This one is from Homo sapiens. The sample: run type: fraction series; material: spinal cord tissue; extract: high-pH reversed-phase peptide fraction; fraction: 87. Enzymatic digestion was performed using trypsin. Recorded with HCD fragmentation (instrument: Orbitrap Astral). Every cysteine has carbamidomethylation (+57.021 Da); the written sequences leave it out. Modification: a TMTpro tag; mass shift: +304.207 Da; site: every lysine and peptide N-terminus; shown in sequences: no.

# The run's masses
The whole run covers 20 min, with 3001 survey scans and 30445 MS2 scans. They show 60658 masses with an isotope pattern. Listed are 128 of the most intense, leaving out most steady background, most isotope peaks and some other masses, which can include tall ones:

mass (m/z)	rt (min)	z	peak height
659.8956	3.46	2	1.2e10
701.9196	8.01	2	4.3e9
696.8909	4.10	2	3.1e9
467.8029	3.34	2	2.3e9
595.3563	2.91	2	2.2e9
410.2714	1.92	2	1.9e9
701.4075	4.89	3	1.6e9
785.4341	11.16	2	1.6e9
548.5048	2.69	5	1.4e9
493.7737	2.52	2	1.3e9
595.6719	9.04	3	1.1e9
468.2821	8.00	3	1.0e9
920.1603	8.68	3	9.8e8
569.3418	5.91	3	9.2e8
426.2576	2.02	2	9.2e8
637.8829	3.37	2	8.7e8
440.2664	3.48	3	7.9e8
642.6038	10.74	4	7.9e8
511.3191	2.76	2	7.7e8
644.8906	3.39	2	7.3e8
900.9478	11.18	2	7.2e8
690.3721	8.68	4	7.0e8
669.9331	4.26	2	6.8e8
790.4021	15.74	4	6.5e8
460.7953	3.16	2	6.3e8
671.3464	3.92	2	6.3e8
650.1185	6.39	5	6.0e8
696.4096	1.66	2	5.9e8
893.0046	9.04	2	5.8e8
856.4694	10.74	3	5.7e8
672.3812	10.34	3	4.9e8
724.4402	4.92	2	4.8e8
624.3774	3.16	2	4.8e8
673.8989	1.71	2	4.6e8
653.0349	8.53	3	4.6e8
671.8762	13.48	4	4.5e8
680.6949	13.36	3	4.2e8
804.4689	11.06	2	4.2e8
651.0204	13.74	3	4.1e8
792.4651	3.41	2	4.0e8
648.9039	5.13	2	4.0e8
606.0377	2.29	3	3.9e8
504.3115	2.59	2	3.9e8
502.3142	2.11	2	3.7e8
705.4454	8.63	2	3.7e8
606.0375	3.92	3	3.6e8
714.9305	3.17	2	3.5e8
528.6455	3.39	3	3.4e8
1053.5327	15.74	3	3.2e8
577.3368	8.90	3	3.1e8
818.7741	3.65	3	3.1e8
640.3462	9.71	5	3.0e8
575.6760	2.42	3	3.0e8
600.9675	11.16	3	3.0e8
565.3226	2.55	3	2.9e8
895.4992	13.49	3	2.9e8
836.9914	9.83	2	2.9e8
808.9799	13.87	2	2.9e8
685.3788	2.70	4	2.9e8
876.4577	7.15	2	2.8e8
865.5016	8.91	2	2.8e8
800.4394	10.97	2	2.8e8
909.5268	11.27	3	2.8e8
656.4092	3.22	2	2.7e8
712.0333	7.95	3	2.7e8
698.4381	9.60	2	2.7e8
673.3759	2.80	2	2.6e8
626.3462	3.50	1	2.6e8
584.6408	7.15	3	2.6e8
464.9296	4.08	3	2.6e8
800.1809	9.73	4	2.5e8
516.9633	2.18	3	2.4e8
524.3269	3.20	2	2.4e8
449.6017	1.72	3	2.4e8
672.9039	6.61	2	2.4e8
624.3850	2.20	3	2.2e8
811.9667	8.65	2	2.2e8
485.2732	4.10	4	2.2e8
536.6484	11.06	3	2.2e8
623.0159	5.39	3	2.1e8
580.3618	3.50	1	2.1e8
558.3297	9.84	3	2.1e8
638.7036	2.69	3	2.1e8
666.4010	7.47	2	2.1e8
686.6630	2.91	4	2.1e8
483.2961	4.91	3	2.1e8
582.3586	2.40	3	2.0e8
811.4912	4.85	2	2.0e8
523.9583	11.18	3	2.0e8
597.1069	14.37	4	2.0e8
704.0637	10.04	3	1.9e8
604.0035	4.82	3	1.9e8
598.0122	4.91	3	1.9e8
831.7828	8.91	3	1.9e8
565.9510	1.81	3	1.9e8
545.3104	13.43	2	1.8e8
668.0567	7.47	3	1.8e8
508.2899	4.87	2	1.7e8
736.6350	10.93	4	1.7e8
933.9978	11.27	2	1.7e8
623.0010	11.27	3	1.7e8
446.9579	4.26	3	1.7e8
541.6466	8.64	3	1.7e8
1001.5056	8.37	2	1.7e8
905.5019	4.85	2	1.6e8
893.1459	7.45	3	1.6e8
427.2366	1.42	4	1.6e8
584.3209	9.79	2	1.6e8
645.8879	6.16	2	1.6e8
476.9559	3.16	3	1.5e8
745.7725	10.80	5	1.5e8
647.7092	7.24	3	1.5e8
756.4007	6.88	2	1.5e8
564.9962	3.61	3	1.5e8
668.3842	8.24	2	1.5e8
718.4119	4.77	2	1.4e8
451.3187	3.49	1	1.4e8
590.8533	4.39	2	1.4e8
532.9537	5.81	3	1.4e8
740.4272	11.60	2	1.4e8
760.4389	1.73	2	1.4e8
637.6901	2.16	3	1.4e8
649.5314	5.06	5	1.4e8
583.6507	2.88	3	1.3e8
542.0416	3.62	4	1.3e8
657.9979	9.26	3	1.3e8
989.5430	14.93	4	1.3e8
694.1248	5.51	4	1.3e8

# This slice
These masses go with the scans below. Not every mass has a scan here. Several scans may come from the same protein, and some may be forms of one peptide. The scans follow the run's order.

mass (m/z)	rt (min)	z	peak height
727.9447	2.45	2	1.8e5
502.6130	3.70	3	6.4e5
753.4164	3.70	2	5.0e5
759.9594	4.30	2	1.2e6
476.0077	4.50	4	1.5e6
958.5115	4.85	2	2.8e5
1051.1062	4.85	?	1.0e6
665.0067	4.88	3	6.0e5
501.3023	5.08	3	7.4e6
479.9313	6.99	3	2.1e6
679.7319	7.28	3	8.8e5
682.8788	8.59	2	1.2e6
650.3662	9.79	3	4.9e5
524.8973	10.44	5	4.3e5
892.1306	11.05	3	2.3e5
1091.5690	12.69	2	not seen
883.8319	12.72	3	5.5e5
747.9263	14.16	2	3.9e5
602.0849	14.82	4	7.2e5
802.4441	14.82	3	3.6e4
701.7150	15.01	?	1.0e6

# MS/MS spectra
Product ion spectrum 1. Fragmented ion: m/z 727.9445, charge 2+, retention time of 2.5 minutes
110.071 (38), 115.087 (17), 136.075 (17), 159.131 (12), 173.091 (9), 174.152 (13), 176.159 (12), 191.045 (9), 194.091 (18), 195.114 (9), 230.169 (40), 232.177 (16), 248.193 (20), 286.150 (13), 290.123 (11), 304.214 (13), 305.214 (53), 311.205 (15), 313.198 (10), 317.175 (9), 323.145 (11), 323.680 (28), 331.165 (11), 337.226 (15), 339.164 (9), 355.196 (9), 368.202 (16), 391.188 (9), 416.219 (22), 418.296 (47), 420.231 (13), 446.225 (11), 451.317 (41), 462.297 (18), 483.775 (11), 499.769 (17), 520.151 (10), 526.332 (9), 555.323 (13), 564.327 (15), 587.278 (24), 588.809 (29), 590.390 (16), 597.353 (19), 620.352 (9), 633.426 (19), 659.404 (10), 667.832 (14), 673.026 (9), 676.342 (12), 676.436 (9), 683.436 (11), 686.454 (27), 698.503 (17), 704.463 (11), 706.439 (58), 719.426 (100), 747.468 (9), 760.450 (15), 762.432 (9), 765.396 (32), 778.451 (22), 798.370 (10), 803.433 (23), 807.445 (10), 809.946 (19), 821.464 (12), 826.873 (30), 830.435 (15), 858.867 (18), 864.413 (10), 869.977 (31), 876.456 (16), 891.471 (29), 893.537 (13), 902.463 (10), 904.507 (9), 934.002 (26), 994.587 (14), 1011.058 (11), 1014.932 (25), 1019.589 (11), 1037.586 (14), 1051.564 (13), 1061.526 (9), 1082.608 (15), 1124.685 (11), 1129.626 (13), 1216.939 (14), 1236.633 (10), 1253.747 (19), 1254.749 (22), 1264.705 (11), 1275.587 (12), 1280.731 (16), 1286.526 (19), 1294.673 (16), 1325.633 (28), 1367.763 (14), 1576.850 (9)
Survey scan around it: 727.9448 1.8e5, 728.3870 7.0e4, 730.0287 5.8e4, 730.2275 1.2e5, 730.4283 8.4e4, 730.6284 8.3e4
Ions assigned: none made
Best hit: no reliable match

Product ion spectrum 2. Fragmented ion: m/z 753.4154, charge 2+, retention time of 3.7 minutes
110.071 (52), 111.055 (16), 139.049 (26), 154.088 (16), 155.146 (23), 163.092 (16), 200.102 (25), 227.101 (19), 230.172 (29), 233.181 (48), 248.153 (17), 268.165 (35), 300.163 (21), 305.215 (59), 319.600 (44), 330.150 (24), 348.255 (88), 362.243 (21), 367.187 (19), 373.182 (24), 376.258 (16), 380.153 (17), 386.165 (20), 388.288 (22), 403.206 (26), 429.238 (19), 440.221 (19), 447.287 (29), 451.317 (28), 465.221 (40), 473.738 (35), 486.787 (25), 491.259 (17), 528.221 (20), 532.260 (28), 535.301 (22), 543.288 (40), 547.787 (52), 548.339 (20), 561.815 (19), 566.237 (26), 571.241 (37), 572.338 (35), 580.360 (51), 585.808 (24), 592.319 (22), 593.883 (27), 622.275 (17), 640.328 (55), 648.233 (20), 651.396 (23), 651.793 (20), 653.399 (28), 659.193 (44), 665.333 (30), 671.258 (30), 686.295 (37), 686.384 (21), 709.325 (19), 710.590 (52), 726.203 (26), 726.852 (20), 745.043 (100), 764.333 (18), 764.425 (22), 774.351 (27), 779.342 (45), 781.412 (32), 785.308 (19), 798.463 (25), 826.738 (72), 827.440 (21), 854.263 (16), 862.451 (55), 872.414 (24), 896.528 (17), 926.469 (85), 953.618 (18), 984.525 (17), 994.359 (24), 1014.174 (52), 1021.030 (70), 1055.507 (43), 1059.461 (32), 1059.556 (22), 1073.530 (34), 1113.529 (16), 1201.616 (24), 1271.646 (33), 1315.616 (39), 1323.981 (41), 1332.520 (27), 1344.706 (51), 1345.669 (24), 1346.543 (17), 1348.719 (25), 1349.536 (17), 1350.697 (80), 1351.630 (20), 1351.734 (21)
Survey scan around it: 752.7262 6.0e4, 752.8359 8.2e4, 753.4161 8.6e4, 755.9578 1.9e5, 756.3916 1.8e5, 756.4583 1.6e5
Ions assigned: 305.22 intact tag | 348.26 a1 | 447.29 b2 | 451.32 y1 | 548.34 b3 | 580.36 y2 | 651.40 y3 | 798.46 y4 | 926.47 b6 | 1055.51 b7 | 1059.56 y6
Best hit: AATCFAEK
Posterior probability: 0.90
Other contenders: nothing close

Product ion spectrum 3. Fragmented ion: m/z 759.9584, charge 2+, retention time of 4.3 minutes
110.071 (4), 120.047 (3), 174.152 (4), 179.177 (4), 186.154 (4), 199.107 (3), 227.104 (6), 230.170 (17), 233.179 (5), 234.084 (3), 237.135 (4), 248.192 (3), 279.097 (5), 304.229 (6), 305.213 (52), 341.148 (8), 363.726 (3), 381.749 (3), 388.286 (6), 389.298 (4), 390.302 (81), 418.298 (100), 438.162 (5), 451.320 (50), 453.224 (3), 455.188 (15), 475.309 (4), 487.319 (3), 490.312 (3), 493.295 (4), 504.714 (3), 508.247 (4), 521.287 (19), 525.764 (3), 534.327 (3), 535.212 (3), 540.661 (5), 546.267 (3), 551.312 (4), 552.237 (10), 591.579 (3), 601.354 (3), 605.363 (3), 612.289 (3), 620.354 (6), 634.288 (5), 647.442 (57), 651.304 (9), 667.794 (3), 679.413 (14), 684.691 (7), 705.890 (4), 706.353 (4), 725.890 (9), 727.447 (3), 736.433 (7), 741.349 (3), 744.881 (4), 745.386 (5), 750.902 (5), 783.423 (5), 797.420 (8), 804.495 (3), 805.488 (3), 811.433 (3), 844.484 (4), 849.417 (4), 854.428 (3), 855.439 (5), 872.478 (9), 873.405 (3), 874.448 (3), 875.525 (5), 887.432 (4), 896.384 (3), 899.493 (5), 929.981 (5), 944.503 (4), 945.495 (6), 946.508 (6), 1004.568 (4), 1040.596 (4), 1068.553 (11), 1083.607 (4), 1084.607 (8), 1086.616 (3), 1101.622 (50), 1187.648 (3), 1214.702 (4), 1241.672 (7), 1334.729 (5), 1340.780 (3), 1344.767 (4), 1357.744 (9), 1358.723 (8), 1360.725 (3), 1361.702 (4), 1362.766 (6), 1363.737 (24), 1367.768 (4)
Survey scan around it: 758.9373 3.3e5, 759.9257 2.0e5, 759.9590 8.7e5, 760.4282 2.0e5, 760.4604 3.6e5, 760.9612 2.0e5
Ions assigned: 199.11 internal-PE-28 | 227.10 internal-PE | 305.21 intact tag | 341.15 internal-PEN | 390.30 a1 | 418.30 b1 | 451.32 y1 | 455.19 internal-PENN | 551.31 y7(2+) | 552.24 internal-PENNP | 647.44 y3 | 844.48 a5 | 872.48 b5 | 875.53 y5 | 1004.57 y6 | 1083.61 y7-18 | 1101.62 y7
Best hit: IPENNPVK
Posterior probability: 0.50
Other contenders: something unlisted (0.50)

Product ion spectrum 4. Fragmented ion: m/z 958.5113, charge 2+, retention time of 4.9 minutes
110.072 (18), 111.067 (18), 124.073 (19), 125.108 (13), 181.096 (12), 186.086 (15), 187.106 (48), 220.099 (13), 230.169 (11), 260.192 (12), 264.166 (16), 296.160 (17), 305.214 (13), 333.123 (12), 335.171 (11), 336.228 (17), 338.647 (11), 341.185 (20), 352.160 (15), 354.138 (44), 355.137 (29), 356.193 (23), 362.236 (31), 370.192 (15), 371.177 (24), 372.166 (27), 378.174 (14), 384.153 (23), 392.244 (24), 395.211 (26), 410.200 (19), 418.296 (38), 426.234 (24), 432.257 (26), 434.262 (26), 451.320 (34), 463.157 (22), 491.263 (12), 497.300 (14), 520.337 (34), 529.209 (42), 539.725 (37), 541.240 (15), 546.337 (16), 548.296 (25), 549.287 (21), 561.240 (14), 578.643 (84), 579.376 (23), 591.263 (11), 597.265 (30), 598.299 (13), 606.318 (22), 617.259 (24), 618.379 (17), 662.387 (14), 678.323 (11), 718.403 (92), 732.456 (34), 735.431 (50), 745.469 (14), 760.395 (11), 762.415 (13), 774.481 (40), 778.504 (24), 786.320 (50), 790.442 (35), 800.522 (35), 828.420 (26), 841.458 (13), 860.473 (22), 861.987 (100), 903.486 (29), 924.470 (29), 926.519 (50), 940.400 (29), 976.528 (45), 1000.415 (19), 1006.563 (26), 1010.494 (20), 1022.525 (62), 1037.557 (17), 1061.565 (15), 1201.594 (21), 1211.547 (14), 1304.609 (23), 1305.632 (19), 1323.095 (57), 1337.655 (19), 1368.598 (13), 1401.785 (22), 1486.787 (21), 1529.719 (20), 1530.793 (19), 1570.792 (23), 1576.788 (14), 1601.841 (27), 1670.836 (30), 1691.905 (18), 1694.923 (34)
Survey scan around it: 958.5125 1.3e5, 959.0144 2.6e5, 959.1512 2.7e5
Ions assigned: 305.21 intact tag | 434.26 b1 | 451.32 y1 | 548.30 b2 | 579.38 y2 | 718.40 b4 | 903.49 b6 | 926.52 prec-64(2+) | 1006.56 y6-64 | 1337.66 b9
Best hit: ENLGQGWM(ox)TQK
Posterior probability: 0.90
Other contenders: nothing close

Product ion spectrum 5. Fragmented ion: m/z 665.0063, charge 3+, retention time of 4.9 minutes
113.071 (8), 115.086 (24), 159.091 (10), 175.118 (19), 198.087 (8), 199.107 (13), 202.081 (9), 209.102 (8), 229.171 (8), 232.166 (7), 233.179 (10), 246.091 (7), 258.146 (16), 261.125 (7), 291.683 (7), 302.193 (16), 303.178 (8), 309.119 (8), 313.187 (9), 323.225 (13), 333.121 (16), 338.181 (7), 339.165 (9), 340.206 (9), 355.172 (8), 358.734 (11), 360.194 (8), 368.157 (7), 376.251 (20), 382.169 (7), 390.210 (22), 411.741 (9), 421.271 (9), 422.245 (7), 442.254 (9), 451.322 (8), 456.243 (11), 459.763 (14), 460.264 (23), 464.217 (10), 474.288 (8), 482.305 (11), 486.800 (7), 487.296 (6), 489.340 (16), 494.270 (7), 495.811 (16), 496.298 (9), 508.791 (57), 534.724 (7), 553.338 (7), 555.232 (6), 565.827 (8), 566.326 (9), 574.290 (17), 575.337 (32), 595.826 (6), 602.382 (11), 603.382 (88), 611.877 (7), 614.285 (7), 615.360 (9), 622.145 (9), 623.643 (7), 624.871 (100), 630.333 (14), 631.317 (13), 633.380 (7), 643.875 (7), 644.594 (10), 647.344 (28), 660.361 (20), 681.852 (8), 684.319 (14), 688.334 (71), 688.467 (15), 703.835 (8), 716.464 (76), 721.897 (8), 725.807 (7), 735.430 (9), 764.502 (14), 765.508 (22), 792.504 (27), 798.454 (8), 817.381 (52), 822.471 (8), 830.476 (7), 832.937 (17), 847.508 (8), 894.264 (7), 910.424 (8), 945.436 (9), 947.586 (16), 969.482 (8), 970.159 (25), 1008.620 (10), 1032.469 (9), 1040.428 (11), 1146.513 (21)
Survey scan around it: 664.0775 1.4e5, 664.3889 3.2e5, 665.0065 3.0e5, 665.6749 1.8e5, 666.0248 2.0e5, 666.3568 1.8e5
Ions assigned: 175.12 y1 | 303.18 y2 | 333.12 internal-MNS | 376.25 b1 | 390.21 y3 | 464.22 y9-18(2+) | 489.34 b2 | 574.29 y5 | 603.38 b3 | 614.29 y6-17 | 631.32 y6 | 688.33 y7 | 688.47 a4 | 716.46 b4 | 817.38 y8 | 830.48 b5-17 | 847.51 b5 | 945.44 y9 | 1032.47 y10 | 1146.51 y11
Best hit: ALNIMNSQEGGPSSQR
Posterior probability: 0.99
Other contenders: nothing close

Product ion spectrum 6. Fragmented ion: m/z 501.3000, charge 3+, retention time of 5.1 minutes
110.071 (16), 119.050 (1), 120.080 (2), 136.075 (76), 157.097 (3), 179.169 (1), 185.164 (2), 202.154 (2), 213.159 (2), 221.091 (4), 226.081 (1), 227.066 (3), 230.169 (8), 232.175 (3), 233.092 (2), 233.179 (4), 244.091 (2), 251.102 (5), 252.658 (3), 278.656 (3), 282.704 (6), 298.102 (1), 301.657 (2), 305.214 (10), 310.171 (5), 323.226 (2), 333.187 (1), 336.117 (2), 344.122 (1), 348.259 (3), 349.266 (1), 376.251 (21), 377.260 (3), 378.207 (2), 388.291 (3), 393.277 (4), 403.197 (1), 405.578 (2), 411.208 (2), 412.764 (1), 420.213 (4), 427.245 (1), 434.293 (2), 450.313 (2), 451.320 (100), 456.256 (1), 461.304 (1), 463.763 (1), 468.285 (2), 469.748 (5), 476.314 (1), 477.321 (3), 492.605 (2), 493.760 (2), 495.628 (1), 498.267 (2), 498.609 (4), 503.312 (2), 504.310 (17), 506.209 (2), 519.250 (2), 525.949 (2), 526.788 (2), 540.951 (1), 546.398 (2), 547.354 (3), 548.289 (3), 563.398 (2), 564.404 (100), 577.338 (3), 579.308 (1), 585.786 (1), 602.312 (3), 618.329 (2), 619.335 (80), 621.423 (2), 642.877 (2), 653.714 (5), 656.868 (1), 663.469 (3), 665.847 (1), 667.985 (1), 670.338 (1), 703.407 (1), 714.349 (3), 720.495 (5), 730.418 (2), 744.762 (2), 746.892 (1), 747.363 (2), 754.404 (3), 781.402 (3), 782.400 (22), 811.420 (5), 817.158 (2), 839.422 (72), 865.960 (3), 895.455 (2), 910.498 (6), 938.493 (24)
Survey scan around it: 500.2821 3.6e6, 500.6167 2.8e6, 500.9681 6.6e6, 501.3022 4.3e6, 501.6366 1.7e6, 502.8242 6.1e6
Ions assigned: 136.08 imm(Y) | 157.10 internal-GV | 185.16 internal-VL-28 | 213.16 internal-VL | 221.09 internal-YG | 244.09 internal-QD | 282.70 y2(2+) | 305.21 intact tag | 336.12 internal-DYG | 348.26 a1 | 376.25 b1 | 434.29 y1-17 | 451.32 y1 | 476.31 a2 | 495.63 prec-17(3+) | 504.31 b2 | 564.40 y2 | 602.31 b3-17 | 619.34 b3 | 663.47 y3 | 720.50 y4 | 754.40 a4 | 782.40 b4 | 839.42 b5 | 910.50 a6 | 938.49 b6
Best hit: AQDYGVLK
Posterior probability: 0.99
Other contenders: nothing close

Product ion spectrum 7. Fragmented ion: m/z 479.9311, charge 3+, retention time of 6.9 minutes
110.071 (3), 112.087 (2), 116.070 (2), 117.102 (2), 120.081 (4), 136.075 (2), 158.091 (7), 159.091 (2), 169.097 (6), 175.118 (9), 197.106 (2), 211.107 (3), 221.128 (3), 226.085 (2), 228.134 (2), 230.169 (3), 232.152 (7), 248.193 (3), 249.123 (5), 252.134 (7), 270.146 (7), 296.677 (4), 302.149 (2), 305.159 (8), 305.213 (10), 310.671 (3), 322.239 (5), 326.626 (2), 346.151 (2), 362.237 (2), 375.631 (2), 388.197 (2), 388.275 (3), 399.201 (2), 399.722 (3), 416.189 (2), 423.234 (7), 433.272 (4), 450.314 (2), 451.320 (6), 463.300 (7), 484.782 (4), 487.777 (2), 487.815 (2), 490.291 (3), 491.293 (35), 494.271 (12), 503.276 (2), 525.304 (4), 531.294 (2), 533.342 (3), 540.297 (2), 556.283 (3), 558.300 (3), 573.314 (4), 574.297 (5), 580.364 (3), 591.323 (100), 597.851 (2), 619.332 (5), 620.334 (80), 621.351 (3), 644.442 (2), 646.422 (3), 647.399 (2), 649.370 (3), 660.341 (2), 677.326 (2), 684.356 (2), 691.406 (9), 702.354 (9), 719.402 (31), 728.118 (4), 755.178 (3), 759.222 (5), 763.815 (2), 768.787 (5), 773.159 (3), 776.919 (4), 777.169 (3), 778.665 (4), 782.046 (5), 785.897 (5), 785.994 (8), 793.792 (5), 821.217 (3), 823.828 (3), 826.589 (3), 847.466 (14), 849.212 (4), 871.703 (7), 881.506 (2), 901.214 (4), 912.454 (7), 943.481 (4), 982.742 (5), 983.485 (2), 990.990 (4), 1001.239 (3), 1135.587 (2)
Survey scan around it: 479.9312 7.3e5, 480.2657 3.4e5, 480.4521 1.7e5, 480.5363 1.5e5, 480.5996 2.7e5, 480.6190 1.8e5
Ions assigned: none made
Best hit: unidentified

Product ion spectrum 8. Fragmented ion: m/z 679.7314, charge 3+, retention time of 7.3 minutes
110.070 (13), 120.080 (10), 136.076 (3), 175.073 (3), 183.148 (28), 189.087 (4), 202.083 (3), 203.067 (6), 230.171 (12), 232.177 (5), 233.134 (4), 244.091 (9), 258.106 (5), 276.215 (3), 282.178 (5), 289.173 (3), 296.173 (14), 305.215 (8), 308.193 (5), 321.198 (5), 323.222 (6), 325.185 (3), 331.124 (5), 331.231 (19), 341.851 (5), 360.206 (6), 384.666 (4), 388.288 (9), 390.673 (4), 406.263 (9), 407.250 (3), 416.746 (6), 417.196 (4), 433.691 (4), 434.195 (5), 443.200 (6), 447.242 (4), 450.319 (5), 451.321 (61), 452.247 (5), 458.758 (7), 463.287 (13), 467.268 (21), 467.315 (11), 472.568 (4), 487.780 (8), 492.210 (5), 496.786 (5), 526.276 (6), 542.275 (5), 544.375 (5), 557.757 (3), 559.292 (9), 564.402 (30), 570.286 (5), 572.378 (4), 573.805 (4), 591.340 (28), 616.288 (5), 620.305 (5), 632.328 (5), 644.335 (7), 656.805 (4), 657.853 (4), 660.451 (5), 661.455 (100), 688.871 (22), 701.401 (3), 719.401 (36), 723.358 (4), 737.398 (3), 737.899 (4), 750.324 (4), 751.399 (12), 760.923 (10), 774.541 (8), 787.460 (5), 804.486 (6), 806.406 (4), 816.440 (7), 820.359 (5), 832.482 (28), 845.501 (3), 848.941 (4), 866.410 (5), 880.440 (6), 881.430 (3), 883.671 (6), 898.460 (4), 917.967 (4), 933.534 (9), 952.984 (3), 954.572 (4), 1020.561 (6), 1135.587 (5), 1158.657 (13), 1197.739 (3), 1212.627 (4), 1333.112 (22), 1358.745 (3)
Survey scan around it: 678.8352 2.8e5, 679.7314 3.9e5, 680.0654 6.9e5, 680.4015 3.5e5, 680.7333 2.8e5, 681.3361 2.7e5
Ions assigned: 175.07 internal-SD-28 | 189.09 internal-TS | 203.07 internal-SD | 244.09 internal-DQ | 305.22 intact tag | 331.12 internal-SDQ | 331.23 y3(2+) | 406.26 b1 | 417.20 internal-LTSD | 451.32 y1 | 463.29 b2 | 564.40 y2 | 591.34 b3 | 661.46 y3 | 719.40 b4 | 774.54 y4 | 804.49 a5 | 832.48 b5 | 933.53 b6 | 1020.56 b7 | 1135.59 b8
Best hit: TGQQLTSDQLPIK
Posterior probability: 0.99
Other contenders: nothing close

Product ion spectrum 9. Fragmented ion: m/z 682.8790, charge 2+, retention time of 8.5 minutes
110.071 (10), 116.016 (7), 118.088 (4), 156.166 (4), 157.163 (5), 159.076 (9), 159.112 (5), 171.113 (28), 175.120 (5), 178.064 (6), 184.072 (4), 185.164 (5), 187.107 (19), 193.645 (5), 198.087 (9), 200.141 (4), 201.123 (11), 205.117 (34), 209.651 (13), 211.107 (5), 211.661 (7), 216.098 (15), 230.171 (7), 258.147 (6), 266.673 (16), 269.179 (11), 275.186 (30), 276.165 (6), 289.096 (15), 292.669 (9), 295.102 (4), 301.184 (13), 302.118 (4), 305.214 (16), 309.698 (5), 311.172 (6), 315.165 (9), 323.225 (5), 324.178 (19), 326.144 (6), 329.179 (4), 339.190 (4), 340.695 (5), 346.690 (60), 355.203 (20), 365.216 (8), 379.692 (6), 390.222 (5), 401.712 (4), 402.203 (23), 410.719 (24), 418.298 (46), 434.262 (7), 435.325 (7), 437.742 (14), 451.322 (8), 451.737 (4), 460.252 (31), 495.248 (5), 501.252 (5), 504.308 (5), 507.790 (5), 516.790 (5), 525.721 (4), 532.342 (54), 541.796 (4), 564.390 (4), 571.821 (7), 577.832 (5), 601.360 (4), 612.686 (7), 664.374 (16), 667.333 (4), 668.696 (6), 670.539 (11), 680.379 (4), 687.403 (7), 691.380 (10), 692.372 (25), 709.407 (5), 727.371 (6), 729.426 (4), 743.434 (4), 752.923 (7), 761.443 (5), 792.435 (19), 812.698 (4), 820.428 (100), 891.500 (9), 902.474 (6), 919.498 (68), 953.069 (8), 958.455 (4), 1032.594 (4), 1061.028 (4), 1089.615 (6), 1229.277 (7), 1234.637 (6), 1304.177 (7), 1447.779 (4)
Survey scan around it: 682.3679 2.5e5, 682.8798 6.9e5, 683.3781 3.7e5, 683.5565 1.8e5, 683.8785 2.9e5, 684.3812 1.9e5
Ions assigned: 118.09 y1 | 187.11 y2-18 | 198.09 internal-GAS-18 | 205.12 y2 | 216.10 internal-GAS | 258.15 y3-18 | 305.21 intact tag | 315.17 y4-18 | 329.18 internal-IGAS | 418.30 b1 | 501.25 internal-CQVI | 532.34 b2 | 664.37 a3 | 692.37 b3 | 792.44 a4 | 820.43 b4 | 891.50 a5 | 902.47 b5-17 | 919.50 b5 | 1032.59 b6 | 1089.62 b7
Best hit: LNCQVIGASV
Posterior probability: 0.99
Other contenders: nothing close

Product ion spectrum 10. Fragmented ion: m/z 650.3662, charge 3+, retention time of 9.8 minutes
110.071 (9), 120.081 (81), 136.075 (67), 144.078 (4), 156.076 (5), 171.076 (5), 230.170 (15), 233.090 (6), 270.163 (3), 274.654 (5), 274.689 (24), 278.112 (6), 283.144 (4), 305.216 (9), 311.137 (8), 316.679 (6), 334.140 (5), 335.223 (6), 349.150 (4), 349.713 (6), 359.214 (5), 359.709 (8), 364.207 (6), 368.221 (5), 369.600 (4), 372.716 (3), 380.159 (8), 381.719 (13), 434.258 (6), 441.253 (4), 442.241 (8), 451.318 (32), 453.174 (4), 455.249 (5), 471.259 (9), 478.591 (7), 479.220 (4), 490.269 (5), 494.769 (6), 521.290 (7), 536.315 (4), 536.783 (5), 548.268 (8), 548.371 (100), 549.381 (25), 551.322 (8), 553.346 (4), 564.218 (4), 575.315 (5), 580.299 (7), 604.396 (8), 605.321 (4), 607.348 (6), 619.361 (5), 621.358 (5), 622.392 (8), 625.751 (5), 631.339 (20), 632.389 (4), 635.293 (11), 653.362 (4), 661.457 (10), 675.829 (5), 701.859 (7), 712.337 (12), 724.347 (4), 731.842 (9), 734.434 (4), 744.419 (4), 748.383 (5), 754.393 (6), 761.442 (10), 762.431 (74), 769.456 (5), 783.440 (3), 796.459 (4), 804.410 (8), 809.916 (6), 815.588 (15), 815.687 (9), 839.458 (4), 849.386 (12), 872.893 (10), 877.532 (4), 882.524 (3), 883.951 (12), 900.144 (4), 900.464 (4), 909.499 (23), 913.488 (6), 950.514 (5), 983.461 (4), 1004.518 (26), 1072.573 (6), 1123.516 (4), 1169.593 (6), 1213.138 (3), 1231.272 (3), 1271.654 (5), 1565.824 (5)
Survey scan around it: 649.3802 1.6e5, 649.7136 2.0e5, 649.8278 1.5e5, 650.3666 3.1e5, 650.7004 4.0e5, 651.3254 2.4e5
Ions assigned: 120.08 imm(F) | 136.08 imm(Y) | 274.69 y2(2+) | 283.14 internal-FY-28 | 305.22 intact tag | 311.14 internal-FY | 434.26 b1 | 451.32 y1 | 548.37 y2 | 621.36 a3 | 631.34 b3-18 | 661.46 y3 | 734.43 a4 | 744.42 b4-18 | 762.43 b4 | 877.53 y5 | 909.50 b5 | 1072.57 b6
Best hit: ENTLFYSEIPK
Posterior probability: 0.99
Other contenders: nothing close

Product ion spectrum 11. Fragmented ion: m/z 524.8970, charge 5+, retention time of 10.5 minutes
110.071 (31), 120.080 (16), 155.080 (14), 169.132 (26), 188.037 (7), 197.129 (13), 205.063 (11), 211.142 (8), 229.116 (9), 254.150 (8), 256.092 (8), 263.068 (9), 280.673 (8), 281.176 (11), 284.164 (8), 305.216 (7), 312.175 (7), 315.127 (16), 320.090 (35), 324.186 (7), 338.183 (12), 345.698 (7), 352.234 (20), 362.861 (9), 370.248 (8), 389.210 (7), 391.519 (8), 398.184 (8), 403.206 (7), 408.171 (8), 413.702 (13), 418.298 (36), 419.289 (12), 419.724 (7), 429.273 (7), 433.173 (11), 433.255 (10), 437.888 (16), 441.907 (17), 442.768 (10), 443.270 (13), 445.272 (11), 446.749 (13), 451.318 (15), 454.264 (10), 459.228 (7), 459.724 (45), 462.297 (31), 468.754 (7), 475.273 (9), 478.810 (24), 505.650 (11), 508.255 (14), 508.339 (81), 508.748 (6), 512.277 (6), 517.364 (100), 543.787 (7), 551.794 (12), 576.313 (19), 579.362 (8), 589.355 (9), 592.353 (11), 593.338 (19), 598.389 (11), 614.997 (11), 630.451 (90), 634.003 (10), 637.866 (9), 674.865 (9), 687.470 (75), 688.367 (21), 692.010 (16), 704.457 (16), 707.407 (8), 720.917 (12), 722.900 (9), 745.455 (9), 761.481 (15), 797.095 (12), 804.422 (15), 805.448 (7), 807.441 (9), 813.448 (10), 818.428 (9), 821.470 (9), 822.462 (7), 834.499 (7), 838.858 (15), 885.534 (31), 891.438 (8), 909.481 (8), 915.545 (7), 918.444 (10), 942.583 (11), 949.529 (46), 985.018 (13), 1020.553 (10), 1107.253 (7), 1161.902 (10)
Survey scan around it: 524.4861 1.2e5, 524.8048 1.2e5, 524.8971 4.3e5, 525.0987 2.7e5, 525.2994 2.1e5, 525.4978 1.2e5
Ions assigned: none made
Best hit: no reliable match

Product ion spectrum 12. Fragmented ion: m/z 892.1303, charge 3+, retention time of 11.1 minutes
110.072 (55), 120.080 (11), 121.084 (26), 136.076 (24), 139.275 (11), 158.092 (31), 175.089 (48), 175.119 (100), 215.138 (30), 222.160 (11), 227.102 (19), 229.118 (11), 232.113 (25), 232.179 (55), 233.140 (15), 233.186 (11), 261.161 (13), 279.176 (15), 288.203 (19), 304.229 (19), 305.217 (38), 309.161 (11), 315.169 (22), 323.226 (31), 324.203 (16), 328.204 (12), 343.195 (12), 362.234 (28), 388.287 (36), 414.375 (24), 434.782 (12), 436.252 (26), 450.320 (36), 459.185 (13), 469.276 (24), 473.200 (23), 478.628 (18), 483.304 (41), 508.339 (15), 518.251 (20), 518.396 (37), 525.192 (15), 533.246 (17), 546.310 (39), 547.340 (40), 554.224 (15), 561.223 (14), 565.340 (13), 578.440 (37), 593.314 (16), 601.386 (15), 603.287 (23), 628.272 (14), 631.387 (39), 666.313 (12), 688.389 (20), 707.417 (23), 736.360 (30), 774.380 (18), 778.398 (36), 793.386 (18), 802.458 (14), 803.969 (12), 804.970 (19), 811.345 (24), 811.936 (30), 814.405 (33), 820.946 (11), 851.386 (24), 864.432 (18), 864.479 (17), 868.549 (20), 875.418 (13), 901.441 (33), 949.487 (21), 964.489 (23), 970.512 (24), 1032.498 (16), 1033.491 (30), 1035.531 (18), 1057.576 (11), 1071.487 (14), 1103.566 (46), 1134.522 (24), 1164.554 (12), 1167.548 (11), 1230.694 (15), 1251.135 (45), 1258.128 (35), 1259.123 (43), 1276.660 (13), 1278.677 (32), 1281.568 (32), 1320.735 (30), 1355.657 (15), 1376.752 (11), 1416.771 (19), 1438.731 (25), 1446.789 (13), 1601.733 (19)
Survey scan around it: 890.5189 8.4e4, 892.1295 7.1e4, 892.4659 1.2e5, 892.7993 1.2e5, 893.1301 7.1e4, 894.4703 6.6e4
Ions assigned: 120.08 imm(F) | 158.09 y1-17 | 175.12 y1 | 434.78 b2(2+) | 436.25 b1 | 483.30 b3(2+) | 518.25 y4 | 547.34 b5(2+) | 631.39 b7-18(2+) | 736.36 y6 | 811.94 b10-17(2+) | 851.39 y7 | 868.55 b2 | 964.49 y8 | 1035.53 y9 | 1281.57 y11
Best hit: MKPAGSVNDMALDAFDLDR
Posterior probability: 0.99
Other contenders: nothing close

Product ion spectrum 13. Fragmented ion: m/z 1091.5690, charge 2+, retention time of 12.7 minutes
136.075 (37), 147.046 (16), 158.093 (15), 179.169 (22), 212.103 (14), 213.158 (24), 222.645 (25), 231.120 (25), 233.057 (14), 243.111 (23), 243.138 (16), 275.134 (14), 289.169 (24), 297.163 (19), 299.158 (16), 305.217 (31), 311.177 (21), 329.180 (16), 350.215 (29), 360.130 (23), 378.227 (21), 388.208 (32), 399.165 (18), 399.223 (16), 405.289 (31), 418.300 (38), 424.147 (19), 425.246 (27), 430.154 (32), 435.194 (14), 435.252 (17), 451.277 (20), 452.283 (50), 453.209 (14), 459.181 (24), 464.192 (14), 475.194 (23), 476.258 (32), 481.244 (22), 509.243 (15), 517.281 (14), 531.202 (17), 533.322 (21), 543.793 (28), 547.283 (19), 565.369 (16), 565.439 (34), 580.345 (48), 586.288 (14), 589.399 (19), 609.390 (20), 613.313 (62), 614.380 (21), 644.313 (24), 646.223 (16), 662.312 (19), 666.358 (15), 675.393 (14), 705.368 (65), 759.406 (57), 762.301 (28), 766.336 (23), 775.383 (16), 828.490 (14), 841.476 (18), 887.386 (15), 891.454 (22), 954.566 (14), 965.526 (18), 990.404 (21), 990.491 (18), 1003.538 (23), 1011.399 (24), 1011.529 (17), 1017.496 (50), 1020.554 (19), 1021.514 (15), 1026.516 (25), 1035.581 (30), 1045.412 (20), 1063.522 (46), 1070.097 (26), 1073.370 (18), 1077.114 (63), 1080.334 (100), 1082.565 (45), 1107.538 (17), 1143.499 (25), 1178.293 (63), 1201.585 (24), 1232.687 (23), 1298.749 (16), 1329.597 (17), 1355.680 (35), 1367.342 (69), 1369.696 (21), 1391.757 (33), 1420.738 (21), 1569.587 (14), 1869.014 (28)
Ions assigned: 136.08 imm(Y) | 418.30 b1 | 533.32 b2 | 705.37 b4 | 891.45 b5 | 1082.57 prec-18(2+) | 1201.59 b7
Best hit: IDGDWYFAVADSSK
Posterior probability: 0.90
Other contenders: nothing close

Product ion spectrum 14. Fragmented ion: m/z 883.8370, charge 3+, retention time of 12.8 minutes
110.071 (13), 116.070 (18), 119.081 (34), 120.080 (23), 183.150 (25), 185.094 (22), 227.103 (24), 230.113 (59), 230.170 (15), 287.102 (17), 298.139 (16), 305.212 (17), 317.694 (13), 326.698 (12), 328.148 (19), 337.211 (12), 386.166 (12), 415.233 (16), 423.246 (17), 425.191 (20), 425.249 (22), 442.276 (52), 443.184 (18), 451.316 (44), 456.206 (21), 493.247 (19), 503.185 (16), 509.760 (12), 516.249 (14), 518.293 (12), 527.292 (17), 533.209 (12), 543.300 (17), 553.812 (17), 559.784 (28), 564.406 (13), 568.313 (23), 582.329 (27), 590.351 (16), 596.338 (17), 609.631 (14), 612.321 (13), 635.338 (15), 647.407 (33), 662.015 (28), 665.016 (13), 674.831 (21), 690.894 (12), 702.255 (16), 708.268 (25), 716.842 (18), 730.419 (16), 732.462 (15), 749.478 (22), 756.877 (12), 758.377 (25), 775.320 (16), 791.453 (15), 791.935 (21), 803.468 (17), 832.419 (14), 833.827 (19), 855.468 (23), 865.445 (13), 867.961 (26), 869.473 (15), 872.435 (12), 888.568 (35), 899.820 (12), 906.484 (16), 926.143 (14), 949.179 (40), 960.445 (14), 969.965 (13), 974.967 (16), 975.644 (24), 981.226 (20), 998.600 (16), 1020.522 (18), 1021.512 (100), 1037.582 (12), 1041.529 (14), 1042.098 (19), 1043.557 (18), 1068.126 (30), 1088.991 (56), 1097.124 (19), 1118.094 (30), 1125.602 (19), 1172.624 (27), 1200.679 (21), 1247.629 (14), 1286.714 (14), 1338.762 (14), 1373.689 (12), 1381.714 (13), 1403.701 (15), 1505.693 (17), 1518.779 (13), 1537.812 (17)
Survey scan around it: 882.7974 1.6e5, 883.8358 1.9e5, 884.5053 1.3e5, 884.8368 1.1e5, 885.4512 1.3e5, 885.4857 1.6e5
Ions assigned: 305.21 intact tag | 451.32 y1 | 564.41 y2 | 647.41 b4 | 732.46 y4-17 | 749.48 y4 | 791.45 b6 | 906.48 b7 | 975.64 y6 | 1021.51 b8 | 1247.63 b10
Best hit: AASLGSDDPETQVVLINAIK
Posterior probability: 0.90
Other contenders: nothing close

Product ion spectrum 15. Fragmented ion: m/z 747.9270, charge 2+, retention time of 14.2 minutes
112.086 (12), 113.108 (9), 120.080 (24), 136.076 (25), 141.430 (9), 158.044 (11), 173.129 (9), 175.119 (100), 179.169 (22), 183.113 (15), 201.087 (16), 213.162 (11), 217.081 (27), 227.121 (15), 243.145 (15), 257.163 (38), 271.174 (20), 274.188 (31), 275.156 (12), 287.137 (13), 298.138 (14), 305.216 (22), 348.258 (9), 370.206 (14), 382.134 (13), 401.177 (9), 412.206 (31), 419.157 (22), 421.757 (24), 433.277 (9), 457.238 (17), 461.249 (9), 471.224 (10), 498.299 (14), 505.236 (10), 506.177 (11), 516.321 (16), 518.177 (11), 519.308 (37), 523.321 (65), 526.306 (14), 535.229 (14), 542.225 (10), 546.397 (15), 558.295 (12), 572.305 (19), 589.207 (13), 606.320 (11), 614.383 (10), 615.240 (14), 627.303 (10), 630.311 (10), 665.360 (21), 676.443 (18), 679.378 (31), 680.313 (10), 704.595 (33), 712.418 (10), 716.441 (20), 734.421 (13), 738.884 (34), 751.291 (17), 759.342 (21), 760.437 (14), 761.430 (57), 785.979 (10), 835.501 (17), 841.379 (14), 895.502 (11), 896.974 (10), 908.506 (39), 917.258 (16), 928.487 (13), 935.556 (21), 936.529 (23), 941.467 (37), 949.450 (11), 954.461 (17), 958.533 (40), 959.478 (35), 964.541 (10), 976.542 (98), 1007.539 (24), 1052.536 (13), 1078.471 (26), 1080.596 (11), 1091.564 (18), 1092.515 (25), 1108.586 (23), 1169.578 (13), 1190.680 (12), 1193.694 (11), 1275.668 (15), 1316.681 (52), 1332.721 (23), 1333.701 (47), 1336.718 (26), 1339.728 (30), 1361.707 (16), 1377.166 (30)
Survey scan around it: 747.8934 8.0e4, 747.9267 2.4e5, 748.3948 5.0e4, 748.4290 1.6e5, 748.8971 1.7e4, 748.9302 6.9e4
Ions assigned: 112.09 imm(R-17) | 120.08 imm(F) | 175.12 y1 | 257.16 y2-17 | 274.19 y2 | 305.22 intact tag | 498.30 y4-18 | 516.32 y4 | 519.31 b2 | 734.42 y6 | 761.43 b4 | 908.51 b5 | 958.53 y8-18 | 976.54 y8 | 1080.60 a7 | 1091.56 y9 | 1108.59 b7
Best hit: VDELFAEIVR
Posterior probability: 0.99
Other contenders: nothing close

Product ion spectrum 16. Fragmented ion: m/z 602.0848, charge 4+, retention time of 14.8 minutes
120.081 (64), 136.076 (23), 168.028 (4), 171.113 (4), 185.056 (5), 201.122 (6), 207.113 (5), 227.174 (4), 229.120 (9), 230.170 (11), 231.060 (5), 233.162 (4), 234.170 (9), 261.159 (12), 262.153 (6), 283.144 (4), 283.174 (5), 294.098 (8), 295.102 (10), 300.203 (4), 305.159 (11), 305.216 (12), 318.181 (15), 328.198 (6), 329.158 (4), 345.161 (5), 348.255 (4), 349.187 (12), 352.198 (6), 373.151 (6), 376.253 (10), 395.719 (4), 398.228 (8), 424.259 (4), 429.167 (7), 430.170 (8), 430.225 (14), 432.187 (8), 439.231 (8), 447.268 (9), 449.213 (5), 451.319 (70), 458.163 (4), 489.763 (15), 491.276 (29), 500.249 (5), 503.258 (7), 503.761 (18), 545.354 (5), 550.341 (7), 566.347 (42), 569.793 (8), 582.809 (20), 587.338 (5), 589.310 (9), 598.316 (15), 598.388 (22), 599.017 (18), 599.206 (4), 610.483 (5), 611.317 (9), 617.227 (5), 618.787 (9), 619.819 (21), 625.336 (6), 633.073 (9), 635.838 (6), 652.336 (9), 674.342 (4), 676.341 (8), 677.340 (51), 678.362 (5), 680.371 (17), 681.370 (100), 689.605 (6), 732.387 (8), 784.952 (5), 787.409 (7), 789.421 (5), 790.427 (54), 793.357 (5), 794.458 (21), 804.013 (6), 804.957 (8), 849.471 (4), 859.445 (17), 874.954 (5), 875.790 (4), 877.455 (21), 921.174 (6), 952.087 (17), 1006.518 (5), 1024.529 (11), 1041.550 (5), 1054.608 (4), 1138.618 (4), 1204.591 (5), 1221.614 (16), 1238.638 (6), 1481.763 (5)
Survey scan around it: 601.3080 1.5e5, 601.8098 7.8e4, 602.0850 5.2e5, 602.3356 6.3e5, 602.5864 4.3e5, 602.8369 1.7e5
Ions assigned: 120.08 imm(F) | 171.11 internal-GI | 201.12 internal-IS | 227.17 internal-II | 229.12 internal-ID | 231.06 internal-DD | 233.16 internal-LF-28 | 261.16 internal-LF | 305.16 internal-FR(cit) | 305.22 intact tag | 318.18 internal-GLF | 328.20 internal-R(cit)GL | 348.26 a1 | 376.25 b1 | 449.21 internal-SFR(cit)G | 451.32 y1 | 491.28 b2 | 566.35 y2 | 619.82 b9(2+) | 677.34 b4 | 681.37 y3 | 790.43 b5 | 794.46 y4 | 859.45 b6-18 | 877.46 b6 | 1006.52 b7-18 | 1024.53 b7 | 1054.61 y6 | 1221.61 b9-17 | 1238.64 b9 | 1481.76 b11-17
Best hit: ADEGISFR(cit)GLFIIDDK
Posterior probability: 0.90
Other contenders: nothing close

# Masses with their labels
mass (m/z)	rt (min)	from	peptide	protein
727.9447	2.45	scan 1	unknown	-
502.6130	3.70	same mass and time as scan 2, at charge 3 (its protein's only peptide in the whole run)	AATCFAEK	STBD1 (rests on one peptide)
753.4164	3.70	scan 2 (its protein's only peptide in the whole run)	AATCFAEK	STBD1 (rests on one peptide)
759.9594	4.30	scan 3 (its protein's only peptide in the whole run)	IPENNPVK (uncertain)	F11R, if the peptide is right (rests on one peptide)
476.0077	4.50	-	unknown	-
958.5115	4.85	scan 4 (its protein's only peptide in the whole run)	ENLGQGWM(ox)TQK	EPHX1 (rests on one peptide)
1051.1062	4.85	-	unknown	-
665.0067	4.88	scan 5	ALNIMNSQEGGPSSQR	EVL
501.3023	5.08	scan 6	AQDYGVLK	PRDX1
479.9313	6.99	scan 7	unknown	-
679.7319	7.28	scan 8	TGQQLTSDQLPIK	ABI3BP
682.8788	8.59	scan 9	LNCQVIGASV	PRDX1
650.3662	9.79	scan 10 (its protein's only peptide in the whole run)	ENTLFYSEIPK	DPP8 (rests on one peptide)
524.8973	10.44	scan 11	unknown	-
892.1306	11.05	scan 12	MKPAGSVNDMALDAFDLDR	EVL
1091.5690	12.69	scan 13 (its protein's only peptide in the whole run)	IDGDWYFAVADSSK	LGI3 (rests on one peptide)
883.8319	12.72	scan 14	AASLGSDDPETQVVLINAIK	TLN2
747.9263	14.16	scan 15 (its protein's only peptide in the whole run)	VDELFAEIVR	RAP2A (or a close relative) (rests on one peptide)
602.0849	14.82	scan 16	ADEGISFR(cit)GLFIIDDK	PRDX1
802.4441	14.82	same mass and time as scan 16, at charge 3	ADEGISFR(cit)GLFIIDDK	PRDX1
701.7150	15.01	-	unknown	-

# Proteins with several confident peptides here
- Scans 5 and 12: 2 peptides of Ena/VASP-like protein (EVL, Q9UI08). These scans cover residues 108-123 and 364-382 of its 416 residues.
- Scans 6, 9 and 16: 3 peptides of Peroxiredoxin-1 (PRDX1, Q06830). These scans cover residues 69-78 and 113-136 of its 199 residues.